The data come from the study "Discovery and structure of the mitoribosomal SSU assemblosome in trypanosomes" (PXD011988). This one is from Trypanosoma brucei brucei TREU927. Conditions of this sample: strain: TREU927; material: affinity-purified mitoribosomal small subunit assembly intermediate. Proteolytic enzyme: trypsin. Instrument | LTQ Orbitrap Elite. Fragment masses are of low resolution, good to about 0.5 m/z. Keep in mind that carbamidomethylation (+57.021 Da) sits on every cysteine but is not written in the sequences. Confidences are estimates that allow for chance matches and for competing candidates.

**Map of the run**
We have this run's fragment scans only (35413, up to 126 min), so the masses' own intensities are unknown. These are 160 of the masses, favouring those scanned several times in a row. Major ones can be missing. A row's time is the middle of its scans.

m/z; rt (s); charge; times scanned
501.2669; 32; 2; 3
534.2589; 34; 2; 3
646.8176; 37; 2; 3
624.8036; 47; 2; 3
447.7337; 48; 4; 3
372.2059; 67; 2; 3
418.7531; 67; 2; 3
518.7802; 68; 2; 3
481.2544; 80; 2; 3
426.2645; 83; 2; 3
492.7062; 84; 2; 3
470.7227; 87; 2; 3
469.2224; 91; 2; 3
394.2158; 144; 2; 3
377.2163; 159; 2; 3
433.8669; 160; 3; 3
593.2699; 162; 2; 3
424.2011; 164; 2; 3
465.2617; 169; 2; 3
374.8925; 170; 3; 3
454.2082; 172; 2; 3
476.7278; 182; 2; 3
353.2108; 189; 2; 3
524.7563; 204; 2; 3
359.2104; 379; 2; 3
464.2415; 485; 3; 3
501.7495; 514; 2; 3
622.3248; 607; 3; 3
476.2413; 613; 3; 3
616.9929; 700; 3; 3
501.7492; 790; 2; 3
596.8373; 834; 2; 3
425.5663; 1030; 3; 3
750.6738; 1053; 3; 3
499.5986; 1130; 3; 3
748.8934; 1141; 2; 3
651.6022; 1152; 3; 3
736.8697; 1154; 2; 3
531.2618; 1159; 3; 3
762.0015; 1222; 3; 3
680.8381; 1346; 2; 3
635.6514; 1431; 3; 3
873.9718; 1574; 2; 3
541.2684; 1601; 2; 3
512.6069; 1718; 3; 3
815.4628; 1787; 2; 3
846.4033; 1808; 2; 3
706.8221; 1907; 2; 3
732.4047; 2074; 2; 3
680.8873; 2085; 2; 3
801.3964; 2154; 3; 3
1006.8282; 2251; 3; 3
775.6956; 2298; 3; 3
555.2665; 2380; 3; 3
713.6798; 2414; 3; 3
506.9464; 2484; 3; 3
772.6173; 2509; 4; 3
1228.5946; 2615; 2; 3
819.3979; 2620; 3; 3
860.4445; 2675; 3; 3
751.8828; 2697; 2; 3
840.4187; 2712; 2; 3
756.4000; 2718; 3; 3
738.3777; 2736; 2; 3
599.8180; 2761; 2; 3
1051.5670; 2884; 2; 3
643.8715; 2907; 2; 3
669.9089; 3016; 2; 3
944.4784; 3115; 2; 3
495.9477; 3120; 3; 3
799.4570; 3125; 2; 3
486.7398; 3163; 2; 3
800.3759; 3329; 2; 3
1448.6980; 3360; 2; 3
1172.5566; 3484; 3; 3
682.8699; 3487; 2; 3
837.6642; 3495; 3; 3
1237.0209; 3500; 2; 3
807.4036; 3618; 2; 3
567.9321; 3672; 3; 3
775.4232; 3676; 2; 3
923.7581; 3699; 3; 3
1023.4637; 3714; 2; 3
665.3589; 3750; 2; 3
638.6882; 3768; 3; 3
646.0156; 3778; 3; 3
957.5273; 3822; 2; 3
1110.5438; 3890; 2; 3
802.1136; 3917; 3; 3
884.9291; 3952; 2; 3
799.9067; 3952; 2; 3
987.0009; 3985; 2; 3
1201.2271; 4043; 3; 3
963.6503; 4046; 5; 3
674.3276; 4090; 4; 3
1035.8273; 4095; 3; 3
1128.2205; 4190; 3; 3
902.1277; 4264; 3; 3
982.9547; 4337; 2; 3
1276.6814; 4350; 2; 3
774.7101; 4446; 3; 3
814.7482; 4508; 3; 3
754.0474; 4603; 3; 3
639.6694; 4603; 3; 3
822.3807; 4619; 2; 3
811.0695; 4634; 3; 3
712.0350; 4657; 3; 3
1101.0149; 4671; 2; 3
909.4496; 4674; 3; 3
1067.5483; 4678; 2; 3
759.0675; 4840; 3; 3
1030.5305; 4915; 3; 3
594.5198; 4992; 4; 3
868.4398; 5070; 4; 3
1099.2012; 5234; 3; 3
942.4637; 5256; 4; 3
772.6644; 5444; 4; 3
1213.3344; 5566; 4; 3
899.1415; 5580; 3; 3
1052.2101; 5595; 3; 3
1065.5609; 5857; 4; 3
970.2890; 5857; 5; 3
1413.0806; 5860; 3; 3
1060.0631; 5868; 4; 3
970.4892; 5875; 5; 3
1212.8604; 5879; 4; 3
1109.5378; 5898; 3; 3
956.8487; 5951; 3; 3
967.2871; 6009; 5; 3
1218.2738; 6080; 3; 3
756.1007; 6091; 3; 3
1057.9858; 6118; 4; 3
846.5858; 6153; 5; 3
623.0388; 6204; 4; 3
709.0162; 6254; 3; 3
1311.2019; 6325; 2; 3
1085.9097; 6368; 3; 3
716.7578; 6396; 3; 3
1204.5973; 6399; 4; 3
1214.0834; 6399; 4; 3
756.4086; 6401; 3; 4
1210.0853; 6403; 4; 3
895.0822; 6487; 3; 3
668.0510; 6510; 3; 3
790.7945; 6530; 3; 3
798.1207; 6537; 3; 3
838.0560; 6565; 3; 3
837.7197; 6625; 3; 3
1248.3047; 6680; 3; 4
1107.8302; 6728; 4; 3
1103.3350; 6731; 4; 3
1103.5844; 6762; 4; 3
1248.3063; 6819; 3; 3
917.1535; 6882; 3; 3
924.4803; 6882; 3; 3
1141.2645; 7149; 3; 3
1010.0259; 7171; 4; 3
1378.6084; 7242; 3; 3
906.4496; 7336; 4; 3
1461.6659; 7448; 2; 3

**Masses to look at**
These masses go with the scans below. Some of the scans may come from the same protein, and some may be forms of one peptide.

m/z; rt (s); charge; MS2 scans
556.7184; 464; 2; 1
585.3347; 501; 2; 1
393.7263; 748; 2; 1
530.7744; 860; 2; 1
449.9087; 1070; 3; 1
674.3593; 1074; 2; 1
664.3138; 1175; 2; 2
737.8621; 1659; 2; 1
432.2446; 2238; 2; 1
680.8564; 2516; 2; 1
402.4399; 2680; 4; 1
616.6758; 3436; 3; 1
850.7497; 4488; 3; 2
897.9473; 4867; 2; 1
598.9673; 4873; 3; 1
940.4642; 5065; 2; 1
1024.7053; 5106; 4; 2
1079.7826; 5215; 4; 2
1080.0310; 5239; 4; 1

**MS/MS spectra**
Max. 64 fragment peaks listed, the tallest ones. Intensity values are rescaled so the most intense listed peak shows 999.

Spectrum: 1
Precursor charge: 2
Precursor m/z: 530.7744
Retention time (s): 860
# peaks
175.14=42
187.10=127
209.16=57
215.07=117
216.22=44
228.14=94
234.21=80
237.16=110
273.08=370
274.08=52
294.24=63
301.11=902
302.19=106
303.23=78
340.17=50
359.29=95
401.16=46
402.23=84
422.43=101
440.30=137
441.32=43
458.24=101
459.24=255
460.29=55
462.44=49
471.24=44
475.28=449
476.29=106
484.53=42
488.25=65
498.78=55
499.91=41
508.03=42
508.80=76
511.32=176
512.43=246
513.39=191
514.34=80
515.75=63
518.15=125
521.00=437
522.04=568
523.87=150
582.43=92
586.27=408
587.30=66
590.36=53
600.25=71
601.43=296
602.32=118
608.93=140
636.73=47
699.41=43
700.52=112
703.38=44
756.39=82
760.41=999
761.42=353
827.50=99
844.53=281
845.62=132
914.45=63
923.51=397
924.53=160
Leading candidate: HYGIDLGASK [99%]
Protein: 40S ribosomal protein S8 (Tb08.11J15.560, Q57YL6)
Assigned peaks: 234.21 [y_2]; 273.08 [a_2]; 301.11 [b_2]; 340.17 [b_3-H2O]; 458.24 [y_5-NH3]; 462.44 [y_9^2]; 471.24 [b_4]; 475.28 [y_5]; 476.29 [y_5 isotope]; 522.04 [prec-H2O^2]; 586.27 [b_5]; 587.30 [b_5 isotope]; 590.36 [y_6]; 699.41 [b_6]; 703.38 [y_7]; 756.39 [b_7]; 760.41 [y_8]; 761.42 [y_8 isotope]; 827.50 [b_8]; 914.45 [b_9]; 923.51 [y_9]; 924.53 [y_9 isotope]

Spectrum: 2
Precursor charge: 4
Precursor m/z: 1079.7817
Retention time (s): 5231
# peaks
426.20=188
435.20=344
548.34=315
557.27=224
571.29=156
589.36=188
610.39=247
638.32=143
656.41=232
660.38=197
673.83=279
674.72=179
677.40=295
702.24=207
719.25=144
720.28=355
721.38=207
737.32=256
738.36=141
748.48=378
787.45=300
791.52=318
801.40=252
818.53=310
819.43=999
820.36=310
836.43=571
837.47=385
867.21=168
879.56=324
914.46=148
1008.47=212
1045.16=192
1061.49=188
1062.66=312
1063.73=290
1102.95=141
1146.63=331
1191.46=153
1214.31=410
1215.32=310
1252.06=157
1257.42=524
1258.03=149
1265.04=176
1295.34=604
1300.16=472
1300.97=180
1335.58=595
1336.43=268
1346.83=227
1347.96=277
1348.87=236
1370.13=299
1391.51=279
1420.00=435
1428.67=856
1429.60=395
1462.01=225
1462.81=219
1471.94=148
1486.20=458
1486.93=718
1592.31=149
Leading candidate: AALAEDVSHGFYPLLVCGVFGSHVAASVDPLQEMAELCQK [90%]
Protein: Tyrosine decarboxylase (Tb08.26E13.360, Q57X14)
Assigned peaks: 435.20 [y_3]; 548.34 [y_4]; 571.29 [b_6]; 660.38 [y_5-NH3]; 673.83 [y_11^2]; 677.40 [y_5]; 748.48 [y_6]; 867.21 [b_25^3]; 879.56 [y_7]; 1008.47 [y_8]; 1102.95 [b_21^2]; 1257.42 [b_36^3]; 1335.58 [b_26^2]; 1346.83 [y_11]; 1428.67 [b_28^2]; 1471.94 [b_14]; 1486.20 [b_29^2]

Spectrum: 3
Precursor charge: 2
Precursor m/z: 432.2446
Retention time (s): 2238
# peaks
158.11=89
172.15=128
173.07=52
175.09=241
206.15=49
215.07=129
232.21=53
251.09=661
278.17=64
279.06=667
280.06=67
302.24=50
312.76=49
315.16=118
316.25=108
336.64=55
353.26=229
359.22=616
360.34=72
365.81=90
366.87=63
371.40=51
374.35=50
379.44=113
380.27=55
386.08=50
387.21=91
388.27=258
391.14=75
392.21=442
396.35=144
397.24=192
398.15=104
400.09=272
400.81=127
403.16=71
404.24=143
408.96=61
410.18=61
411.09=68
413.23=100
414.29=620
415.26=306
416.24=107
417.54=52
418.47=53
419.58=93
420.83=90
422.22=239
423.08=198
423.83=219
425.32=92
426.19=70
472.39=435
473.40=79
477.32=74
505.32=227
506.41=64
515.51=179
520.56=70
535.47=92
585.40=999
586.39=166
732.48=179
Leading candidate: MFLLPSR [98%]
Protein: Tyrosine decarboxylase (Tb08.26E13.360, Q57X14)
Assigned peaks: 158.11 [y_1-NH3]; 175.09 [y_1]; 251.09 [a_2]; 279.06 [b_2]; 359.22 [y_3]; 360.34 [y_3 isotope]; 374.35 [b_3-H2O]; 392.21 [b_3]; 472.39 [y_4]; 473.40 [y_4 isotope]; 477.32 [a_4]; 505.32 [b_4]; 506.41 [b_4 isotope]; 585.40 [y_5]; 586.39 [y_5 isotope]; 732.48 [y_6]

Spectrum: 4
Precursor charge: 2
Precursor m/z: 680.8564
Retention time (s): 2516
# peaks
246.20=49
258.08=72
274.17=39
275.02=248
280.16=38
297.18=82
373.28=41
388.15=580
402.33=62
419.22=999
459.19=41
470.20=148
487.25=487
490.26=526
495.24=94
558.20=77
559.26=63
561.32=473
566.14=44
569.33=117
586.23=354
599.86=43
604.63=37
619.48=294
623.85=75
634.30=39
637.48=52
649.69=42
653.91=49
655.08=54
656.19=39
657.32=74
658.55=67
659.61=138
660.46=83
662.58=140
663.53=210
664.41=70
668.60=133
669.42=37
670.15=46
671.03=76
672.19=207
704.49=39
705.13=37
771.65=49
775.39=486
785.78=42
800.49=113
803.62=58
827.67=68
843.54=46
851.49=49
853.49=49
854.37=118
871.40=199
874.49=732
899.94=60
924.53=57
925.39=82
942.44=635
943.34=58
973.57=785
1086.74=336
Leading candidate: NCIVVVDAAPFR [99%]
Protein: 40S ribosomal protein S8 (Tb08.11J15.560, Q57YL6)
Assigned peaks: 258.08 [b_2-NH3]; 275.02 [b_2]; 388.15 [b_3]; 419.22 [y_3]; 459.19 [a_4]; 470.20 [b_4-NH3]; 487.25 [b_4]; 490.26 [y_4]; 558.20 [a_5]; 561.32 [y_5]; 569.33 [b_5-NH3]; 586.23 [b_5]; 623.85 [y_11^2]; 657.32 [a_6]; 775.39 [y_7]; 800.49 [b_7]; 853.49 [b_8-H2O]; 854.37 [b_8-NH3]; 871.40 [b_8]; 874.49 [y_8]; 924.53 [b_9-H2O]; 925.39 [b_9-NH3]; 942.44 [b_9]; 943.34 [b_9 isotope]; 973.57 [y_9]; 1086.74 [y_10]

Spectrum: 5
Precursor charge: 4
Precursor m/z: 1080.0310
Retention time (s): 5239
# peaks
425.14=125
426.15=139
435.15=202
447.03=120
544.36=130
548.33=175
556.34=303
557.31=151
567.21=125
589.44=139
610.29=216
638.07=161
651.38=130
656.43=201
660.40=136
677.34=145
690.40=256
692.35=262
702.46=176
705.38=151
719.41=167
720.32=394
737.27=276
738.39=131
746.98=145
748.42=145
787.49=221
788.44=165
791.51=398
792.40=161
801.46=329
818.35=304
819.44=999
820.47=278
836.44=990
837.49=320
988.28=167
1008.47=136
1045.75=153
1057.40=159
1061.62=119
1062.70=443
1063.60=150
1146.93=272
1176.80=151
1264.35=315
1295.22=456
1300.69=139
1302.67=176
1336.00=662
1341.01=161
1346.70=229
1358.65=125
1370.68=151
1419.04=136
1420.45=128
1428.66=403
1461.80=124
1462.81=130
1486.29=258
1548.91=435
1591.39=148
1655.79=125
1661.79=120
Leading candidate: AALAEDVSHGFYPLLVCGVFGSHVAASVDPLQEMAELCQK selected as M+1 [90%]
Protein: Tyrosine decarboxylase (Tb08.26E13.360, Q57X14)
Assigned peaks: 435.15 [y_3]; 548.33 [y_4]; 677.34 [y_5]; 748.42 [y_6]; 1008.47 [y_8]; 1264.35 [b_24^2]; 1346.70 [y_11]; 1358.65 [b_13]; 1428.66 [b_28^2]; 1461.80 [y_12]; 1462.81 [y_12 isotope]

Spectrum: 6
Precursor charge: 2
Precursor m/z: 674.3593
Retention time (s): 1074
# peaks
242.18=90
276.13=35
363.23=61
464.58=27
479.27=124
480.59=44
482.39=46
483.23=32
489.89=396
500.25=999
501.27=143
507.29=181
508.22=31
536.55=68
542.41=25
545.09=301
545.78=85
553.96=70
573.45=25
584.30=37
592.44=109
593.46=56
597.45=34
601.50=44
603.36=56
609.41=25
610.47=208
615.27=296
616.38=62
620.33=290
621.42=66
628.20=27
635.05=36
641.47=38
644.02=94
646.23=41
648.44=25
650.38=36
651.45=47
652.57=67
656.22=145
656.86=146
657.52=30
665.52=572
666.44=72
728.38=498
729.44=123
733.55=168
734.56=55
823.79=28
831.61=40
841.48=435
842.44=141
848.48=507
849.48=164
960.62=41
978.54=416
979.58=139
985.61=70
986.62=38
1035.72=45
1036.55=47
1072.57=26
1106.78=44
Leading candidate: GALQHLLDHSTR [99%]
Protein: Tyrosine decarboxylase (Tb08.26E13.360, Q57X14)
Assigned peaks: 242.18 [b_3]; 276.13 [y_2]; 363.23 [y_3]; 479.27 [a_5]; 489.89 [y_8^2]; 500.25 [y_4]; 501.27 [y_4 isotope]; 507.29 [b_5]; 508.22 [b_5 isotope]; 553.96 [y_9^2]; 603.36 [b_6-NH3]; 610.47 [y_10^2]; 615.27 [y_5]; 616.38 [y_5 isotope]; 620.33 [b_6]; 621.42 [b_6 isotope]; 665.52 [prec-H2O^2]; 728.38 [y_6]; 729.44 [y_6 isotope]; 733.55 [b_7]; 734.56 [b_7 isotope]; 841.48 [y_7]; 842.44 [y_7 isotope]; 848.48 [b_8]; 849.48 [b_8 isotope]; 960.62 [y_8-H2O]; 978.54 [y_8]; 979.58 [y_8 isotope]; 985.61 [b_9]; 986.62 [b_9 isotope]; 1072.57 [b_10]

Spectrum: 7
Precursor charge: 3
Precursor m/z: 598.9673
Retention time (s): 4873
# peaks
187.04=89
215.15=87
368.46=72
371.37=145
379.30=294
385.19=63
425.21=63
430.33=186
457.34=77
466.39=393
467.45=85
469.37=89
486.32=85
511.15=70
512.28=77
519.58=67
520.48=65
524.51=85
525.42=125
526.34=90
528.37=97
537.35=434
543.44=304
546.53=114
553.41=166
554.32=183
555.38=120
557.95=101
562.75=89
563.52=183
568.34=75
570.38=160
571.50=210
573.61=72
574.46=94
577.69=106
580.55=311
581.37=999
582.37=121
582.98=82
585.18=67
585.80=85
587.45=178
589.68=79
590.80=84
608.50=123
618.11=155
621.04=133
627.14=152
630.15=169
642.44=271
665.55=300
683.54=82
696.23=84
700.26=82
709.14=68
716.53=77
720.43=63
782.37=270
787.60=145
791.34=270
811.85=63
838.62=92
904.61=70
Leading candidate: DVNTLVDSLTEAASFGR [99%]
Protein: Tyrosine decarboxylase (Tb08.26E13.360, Q57X14)
Assigned peaks: 379.30 [y_3]; 430.33 [b_4]; 466.39 [y_4]; 467.45 [y_4 isotope]; 525.42 [b_5-H2O]; 537.35 [y_5]; 543.44 [b_5]; 577.69 [y_11^2]; 608.50 [y_6]; 621.04 [b_12-H2O^2]; 627.14 [y_12^2]; 630.15 [b_12^2]; 642.44 [b_6]; 665.55 [b_13^2]; 683.54 [y_13^2]; 709.14 [b_14^2]; 720.43 [y_7-NH3]; 791.34 [y_15^2]; 838.62 [y_8]

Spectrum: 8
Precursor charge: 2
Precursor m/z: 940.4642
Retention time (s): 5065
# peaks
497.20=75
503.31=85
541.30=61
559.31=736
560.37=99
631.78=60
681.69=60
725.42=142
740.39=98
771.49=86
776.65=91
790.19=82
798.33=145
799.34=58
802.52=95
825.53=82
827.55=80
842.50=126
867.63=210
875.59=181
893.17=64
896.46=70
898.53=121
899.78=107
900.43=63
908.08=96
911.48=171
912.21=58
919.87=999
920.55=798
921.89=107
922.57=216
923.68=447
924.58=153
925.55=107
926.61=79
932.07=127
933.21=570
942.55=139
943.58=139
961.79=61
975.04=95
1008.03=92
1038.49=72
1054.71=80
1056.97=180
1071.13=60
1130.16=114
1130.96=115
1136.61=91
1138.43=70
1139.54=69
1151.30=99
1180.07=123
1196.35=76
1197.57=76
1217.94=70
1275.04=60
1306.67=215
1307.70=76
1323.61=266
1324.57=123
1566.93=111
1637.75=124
Leading candidate: unidentified

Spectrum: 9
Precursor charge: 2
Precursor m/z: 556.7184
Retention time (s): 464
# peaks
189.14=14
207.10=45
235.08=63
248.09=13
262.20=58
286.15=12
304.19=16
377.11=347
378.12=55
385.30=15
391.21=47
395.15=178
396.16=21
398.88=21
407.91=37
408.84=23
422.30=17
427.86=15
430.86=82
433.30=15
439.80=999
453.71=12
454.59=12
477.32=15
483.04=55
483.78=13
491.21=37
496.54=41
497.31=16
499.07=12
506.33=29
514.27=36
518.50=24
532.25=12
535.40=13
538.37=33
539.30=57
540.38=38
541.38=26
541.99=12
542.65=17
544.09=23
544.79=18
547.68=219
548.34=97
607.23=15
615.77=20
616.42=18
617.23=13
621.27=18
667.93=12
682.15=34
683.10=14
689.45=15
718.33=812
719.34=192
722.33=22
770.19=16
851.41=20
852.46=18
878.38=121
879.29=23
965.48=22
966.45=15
Leading candidate: FSCPDDESR [99%]
Protein: Tyrosine decarboxylase (Tb08.26E13.360, Q57X14)
Assigned peaks: 207.10 [a_2]; 235.08 [b_2]; 262.20 [y_2]; 377.11 [b_3-H2O]; 391.21 [y_3]; 395.15 [b_3]; 396.16 [b_3 isotope]; 430.86 [y_7-H2O^2]; 439.80 [y_7^2]; 506.33 [y_4]; 547.68 [prec-H2O^2]; 718.33 [y_6]; 719.34 [y_6 isotope]; 722.33 [b_6]; 878.38 [y_7]; 879.29 [y_7 isotope]; 965.48 [y_8]; 966.45 [y_8 isotope]

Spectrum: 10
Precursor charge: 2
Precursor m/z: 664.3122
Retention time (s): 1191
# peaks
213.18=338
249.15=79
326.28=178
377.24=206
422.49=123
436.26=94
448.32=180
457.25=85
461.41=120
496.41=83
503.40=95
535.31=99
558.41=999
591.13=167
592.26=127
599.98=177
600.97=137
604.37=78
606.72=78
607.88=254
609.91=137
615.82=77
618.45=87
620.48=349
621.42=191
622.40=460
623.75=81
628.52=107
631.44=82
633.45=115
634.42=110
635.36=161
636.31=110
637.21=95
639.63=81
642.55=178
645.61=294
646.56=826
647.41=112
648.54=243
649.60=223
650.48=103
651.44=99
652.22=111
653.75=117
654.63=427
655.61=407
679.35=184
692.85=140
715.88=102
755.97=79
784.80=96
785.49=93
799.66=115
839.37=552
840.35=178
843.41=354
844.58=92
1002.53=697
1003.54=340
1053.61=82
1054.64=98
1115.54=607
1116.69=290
Leading candidate: LVLYCSDQSDK [99%]
Protein: Tyrosine decarboxylase (Tb08.26E13.360, Q57X14)
Assigned peaks: 213.18 [b_2]; 326.28 [b_3]; 461.41 [a_4]; 558.41 [y_9^2]; 607.88 [y_10^2]; 631.44 [b_5-H2O]; 679.35 [y_6]; 839.37 [y_7]; 840.35 [y_7 isotope]; 1002.53 [y_8]; 1003.54 [y_8 isotope]; 1115.54 [y_9]; 1116.69 [y_9 isotope]

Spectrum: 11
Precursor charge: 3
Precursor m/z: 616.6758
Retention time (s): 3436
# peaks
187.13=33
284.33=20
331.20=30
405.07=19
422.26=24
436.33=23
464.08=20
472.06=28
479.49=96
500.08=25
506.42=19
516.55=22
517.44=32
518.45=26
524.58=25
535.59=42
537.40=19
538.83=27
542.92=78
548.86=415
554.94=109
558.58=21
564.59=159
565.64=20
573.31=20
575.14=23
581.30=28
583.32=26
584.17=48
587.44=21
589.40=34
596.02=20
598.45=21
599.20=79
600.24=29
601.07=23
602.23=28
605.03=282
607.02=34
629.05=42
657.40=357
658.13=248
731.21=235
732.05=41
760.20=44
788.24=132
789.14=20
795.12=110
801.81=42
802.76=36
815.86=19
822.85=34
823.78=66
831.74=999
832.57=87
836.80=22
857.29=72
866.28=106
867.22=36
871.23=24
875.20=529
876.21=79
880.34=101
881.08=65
Leading candidate: VSSNFGEGIRPFLGLVR [99%]
Protein: Tyrosine decarboxylase (Tb08.26E13.360, Q57X14)
Assigned peaks: 187.13 [b_2]; 479.49 [y_8^2]; 548.86 [y_15-H2O^3]; 554.94 [y_15^3]; 564.59 [y_10^2]; 629.05 [y_11^2]; 657.40 [y_12^2]; 731.21 [y_13^2 or b_14^2]; 788.24 [y_14^2 or b_15^2]; 831.74 [y_15^2]; 866.28 [y_16-H2O^2 or y_16-NH3^2]; 875.20 [y_16^2]

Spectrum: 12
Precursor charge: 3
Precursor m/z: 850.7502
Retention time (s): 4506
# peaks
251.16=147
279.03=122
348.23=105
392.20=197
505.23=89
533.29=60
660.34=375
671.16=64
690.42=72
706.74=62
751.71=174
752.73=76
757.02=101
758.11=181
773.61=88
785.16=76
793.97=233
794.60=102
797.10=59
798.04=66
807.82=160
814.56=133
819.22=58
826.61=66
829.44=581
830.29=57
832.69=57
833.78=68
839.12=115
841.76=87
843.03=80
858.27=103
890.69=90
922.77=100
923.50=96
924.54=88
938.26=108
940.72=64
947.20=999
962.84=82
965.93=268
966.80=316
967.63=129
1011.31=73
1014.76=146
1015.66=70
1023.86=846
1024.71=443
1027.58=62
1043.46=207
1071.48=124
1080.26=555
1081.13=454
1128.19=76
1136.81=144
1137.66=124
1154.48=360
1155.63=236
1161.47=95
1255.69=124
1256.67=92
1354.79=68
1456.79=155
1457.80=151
Leading candidate: DYLLDSESDTAELHASLVTALMR [99%]
Protein: Tyrosine decarboxylase (Tb08.26E13.360, Q57X14)
Assigned peaks: 251.16 [a_2]; 279.03 [b_2]; 392.20 [b_3]; 505.23 [b_4]; 671.16 [y_12^2]; 690.42 [y_6]; 706.74 [y_13^2]; 757.02 [y_14^2]; 758.11 [y_21^3]; 814.56 [y_15^2]; 858.27 [y_16^2]; 890.69 [y_8]; 922.77 [y_17^2]; 923.50 [b_8]; 965.93 [y_18^2]; 1023.86 [y_19^2]; 1080.26 [y_20^2]; 1136.81 [y_21^2]

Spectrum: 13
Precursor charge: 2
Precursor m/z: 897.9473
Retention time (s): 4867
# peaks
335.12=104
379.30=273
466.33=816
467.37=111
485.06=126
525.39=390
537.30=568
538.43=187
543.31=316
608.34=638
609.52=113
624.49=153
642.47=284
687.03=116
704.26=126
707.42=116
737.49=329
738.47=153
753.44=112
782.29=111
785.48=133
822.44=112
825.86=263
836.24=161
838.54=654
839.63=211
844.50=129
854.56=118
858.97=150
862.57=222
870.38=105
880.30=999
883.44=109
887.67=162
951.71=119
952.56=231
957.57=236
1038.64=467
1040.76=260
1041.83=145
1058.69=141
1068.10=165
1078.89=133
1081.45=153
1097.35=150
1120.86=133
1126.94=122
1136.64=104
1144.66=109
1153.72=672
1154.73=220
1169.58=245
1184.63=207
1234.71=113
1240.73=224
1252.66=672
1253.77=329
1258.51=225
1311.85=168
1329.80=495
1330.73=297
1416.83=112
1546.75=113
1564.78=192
Same neutral mass as scan 7, in a different charge state and at about the same time. The peaks in common include scan 7's b_5, b_6, y_3, y_4, y_5, y_6 and y_8.
Leading candidate: DVNTLVDSLTEAASFGR [99%]
Protein: Tyrosine decarboxylase (Tb08.26E13.360, Q57X14)
Assigned peaks: 379.30 [y_3]; 466.33 [y_4]; 467.37 [y_4 isotope]; 525.39 [b_5-H2O]; 537.30 [y_5]; 538.43 [y_5 isotope]; 543.31 [b_5]; 608.34 [y_6]; 609.52 [y_6 isotope]; 624.49 [b_6-H2O]; 642.47 [b_6]; 737.49 [y_7]; 738.47 [y_7 isotope]; 838.54 [y_8]; 839.63 [y_8 isotope]; 844.50 [b_8]; 951.71 [y_9]; 957.57 [b_9]; 1038.64 [y_10]; 1058.69 [b_10]; 1136.64 [y_11-NH3]; 1153.72 [y_11]; 1154.73 [y_11 isotope]; 1169.58 [b_11-H2O]; 1234.71 [y_12-H2O]; 1240.73 [b_12-H2O]; 1252.66 [y_12]; 1253.77 [y_12 isotope]; 1329.80 [b_13]; 1330.73 [b_13 isotope]; 1416.83 [b_14]; 1546.75 [b_15-NH3]

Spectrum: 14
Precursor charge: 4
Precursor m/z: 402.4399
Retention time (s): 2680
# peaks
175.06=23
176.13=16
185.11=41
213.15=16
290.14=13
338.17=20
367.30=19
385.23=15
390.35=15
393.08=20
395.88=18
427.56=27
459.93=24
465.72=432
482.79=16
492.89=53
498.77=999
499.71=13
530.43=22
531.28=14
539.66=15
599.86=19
Leading candidate: not identified

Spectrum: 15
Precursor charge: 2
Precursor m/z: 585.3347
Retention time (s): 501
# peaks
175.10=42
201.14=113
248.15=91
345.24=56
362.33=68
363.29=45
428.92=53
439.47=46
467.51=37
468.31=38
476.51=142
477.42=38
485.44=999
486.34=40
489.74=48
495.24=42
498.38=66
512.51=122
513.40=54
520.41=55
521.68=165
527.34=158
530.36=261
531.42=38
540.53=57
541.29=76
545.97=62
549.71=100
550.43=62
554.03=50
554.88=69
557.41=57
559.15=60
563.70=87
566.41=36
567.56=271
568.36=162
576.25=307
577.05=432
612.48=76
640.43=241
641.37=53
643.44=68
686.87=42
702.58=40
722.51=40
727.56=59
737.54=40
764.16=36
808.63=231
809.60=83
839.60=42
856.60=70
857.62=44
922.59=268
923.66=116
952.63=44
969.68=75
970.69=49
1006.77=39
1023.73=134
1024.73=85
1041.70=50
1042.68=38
Leading candidate: AELGRLPANTK [99%]
Protein: 40S ribosomal protein S8 (Tb08.11J15.560, Q57YL6)
Assigned peaks: 201.14 [b_2]; 248.15 [y_2]; 345.24 [y_3-NH3]; 362.33 [y_3]; 428.92 [y_8^2]; 476.51 [y_9-H2O^2]; 485.44 [y_9^2]; 512.51 [b_10^2]; 527.34 [b_5]; 530.36 [y_5]; 531.42 [y_5 isotope]; 576.25 [prec-H2O^2]; 612.48 [a_6]; 640.43 [b_6]; 641.37 [b_6 isotope]; 643.44 [y_6]; 737.54 [b_7]; 808.63 [b_8]; 809.60 [b_8 isotope]; 839.60 [y_8-NH3]; 856.60 [y_8]; 857.62 [y_8 isotope]; 922.59 [b_9]; 923.66 [b_9 isotope]; 952.63 [y_9-NH3]; 969.68 [y_9]; 970.69 [y_9 isotope]; 1023.73 [b_10]; 1024.73 [b_10 isotope]

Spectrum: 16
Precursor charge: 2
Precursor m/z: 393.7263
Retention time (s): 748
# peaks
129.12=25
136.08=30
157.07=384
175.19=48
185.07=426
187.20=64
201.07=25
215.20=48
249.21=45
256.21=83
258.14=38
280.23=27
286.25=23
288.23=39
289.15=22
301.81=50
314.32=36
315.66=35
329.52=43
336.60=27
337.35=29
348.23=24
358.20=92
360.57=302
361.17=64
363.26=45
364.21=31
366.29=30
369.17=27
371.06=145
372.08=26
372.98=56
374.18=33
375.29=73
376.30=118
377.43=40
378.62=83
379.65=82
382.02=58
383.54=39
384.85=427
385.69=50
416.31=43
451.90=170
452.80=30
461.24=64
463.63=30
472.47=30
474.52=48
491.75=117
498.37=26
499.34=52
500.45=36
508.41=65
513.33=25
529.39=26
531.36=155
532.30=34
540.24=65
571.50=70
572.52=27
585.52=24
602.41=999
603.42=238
Leading candidate: ALADQLR [99%]
Protein: 40S ribosomal protein S8 (Tb08.11J15.560, Q57YL6)
Assigned peaks: 157.07 [a_2 or y_1-H2O]; 175.19 [y_1]; 185.07 [b_2]; 256.21 [b_3]; 288.23 [y_2]; 358.20 [y_6^2]; 384.85 [prec-H2O^2]; 416.31 [y_3]; 499.34 [b_5]; 513.33 [y_4-H2O]; 531.36 [y_4]; 532.30 [y_4 isotope]; 602.41 [y_5]; 603.42 [y_5 isotope]

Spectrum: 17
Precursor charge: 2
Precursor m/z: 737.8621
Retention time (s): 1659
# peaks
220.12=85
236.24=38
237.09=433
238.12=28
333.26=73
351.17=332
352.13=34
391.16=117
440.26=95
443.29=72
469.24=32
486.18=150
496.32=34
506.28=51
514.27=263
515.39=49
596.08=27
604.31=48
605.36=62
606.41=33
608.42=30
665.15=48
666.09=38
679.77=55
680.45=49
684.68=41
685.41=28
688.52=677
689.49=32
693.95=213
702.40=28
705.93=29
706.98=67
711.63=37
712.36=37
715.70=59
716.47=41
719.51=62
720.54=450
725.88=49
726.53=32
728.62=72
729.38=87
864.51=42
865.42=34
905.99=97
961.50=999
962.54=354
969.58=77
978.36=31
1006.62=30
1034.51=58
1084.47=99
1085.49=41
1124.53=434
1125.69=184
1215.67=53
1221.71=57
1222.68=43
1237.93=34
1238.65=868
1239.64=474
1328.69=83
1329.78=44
Leading candidate: VHNYPMQVDMLK [99%]
Protein: Tyrosine decarboxylase (Tb08.26E13.360, Q57X14)
Assigned peaks: 220.12 [b_2-NH3]; 237.09 [b_2]; 333.26 [b_3-H2O]; 351.17 [b_3]; 352.13 [b_3 isotope]; 391.16 [y_3]; 486.18 [a_4]; 496.32 [b_4-H2O]; 506.28 [y_4]; 514.27 [b_4]; 515.39 [b_4 isotope]; 605.36 [y_5]; 688.52 [y_11^2]; 864.51 [y_7]; 961.50 [y_8]; 962.54 [y_8 isotope]; 969.58 [b_8]; 1084.47 [b_9]; 1085.49 [b_9 isotope]; 1124.53 [y_9]; 1125.69 [y_9 isotope]; 1215.67 [b_10]; 1238.65 [y_10]; 1239.64 [y_10 isotope]; 1328.69 [b_11]; 1329.78 [b_11 isotope]

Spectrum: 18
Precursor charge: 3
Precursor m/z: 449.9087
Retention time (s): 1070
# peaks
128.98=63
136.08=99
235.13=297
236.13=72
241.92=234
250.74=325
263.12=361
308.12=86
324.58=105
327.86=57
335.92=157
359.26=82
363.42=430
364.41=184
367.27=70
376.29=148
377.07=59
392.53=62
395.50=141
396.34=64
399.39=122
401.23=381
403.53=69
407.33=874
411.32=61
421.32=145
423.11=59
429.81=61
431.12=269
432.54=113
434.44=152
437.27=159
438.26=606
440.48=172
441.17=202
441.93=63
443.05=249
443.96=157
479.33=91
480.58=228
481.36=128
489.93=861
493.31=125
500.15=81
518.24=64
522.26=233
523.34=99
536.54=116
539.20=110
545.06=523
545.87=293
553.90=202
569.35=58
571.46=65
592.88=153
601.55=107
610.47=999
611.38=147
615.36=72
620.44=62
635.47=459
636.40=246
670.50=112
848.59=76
The same neutral mass as scan 6, at another charge and at about the same time. Recurring here: scan 6's b_6, b_8, y_3, y_4, y_5, y_8^2, y_9^2 and y_10^2.
Leading candidate: GALQHLLDHSTR [99%]
Protein: Tyrosine decarboxylase (Tb08.26E13.360, Q57X14)
Assigned peaks: 128.98 [b_2]; 250.74 [y_4^2]; 308.12 [y_5^2]; 363.42 [y_3]; 367.27 [b_7^2]; 407.33 [y_10^3]; 421.32 [y_7^2]; 431.12 [y_11^3]; 489.93 [y_8^2]; 493.31 [b_9^2]; 500.15 [y_4]; 553.90 [y_9^2]; 610.47 [y_10^2]; 615.36 [y_5]; 620.44 [b_6]; 848.59 [b_8]

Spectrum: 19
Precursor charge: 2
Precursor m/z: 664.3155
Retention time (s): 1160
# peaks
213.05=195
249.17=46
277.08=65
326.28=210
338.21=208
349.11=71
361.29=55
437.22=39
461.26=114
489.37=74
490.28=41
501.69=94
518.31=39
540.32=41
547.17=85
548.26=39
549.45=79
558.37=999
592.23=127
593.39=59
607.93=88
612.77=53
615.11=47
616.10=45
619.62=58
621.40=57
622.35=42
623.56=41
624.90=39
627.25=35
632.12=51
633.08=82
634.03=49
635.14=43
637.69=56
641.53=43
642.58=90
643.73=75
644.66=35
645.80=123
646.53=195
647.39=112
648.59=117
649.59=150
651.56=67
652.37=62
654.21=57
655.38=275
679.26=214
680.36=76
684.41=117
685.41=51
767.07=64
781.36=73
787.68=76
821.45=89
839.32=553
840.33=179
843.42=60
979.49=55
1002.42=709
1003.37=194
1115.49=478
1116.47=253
The same precursor as scan 10. Recurring here: scan 10's b_2, b_3, y_6, y_7, y_8, y_9, y_9^2 and y_10^2.
Leading candidate: LVLYCSDQSDK [99%]
Protein: Tyrosine decarboxylase (Tb08.26E13.360, Q57X14)
Assigned peaks: 213.05 [b_2]; 326.28 [b_3]; 349.11 [y_3]; 461.26 [a_4]; 489.37 [b_4]; 501.69 [y_8^2]; 558.37 [y_9^2]; 592.23 [y_5]; 593.39 [y_5 isotope]; 607.93 [y_10^2]; 621.40 [a_5]; 655.38 [prec-H2O^2]; 679.26 [y_6]; 680.36 [y_6 isotope]; 839.32 [y_7]; 840.33 [y_7 isotope]; 979.49 [b_8]; 1002.42 [y_8]; 1003.37 [y_8 isotope]; 1115.49 [y_9]; 1116.47 [y_9 isotope]

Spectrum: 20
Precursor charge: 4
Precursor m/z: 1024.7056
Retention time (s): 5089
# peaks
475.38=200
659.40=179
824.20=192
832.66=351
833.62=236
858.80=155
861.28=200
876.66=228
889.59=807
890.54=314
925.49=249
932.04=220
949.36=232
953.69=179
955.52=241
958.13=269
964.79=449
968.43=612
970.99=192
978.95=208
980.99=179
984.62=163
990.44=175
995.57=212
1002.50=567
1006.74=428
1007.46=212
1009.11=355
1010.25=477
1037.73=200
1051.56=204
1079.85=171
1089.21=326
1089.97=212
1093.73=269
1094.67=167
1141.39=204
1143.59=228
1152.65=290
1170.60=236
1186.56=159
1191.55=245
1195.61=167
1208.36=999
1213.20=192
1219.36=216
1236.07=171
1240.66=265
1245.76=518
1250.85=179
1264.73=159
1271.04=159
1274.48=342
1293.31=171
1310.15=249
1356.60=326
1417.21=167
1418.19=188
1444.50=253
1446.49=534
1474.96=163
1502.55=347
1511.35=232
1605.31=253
Leading candidate: none found

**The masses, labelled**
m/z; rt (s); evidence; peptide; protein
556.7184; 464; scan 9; FSCPDDESR; Tb08.26E13.360
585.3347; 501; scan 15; AELGRLPANTK; Tb08.11J15.560
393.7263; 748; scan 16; ALADQLR; Tb08.11J15.560
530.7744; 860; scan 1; HYGIDLGASK; Tb08.11J15.560
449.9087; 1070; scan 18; GALQHLLDHSTR; Tb08.26E13.360
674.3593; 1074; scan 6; GALQHLLDHSTR; Tb08.26E13.360
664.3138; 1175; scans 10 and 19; LVLYCSDQSDK; Tb08.26E13.360
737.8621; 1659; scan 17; VHNYPMQVDMLK; Tb08.26E13.360
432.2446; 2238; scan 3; MFLLPSR; Tb08.26E13.360
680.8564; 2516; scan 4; NCIVVVDAAPFR; Tb08.11J15.560
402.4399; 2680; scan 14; unknown; -
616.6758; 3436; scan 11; VSSNFGEGIRPFLGLVR; Tb08.26E13.360
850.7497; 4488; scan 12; DYLLDSESDTAELHASLVTALMR; Tb08.26E13.360
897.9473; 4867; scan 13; DVNTLVDSLTEAASFGR; Tb08.26E13.360
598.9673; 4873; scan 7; DVNTLVDSLTEAASFGR; Tb08.26E13.360
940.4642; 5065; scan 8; unknown; -
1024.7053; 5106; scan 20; unknown; -
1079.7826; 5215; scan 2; AALAEDVSHGFYPLLVCGVFGSHVAASVDPLQEMAELCQK; Tb08.26E13.360
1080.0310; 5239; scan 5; AALAEDVSHGFYPLLVCGVFGSHVAASVDPLQEMAELCQK selected as M+1; Tb08.26E13.360

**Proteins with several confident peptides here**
- Scans 1, 4, 15 and 16: 4 peptides of 40S ribosomal protein S8 (Tb08.11J15.560, Q57YL6). These scans cover residues 27-37, 99-110, 116-125 and 174-180 of its 220 residues.
- Scans 2, 3, 5, 6, 7, 9, 10, 11, 12, 13, 17, 18 and 19: 9 peptides of Tyrosine decarboxylase (Tb08.26E13.360, Q57X14). These scans cover residues 10-21, 80-102, 133-139, 221-229, 234-244, 269-320, 539-555 and 585-601 of its 607 residues.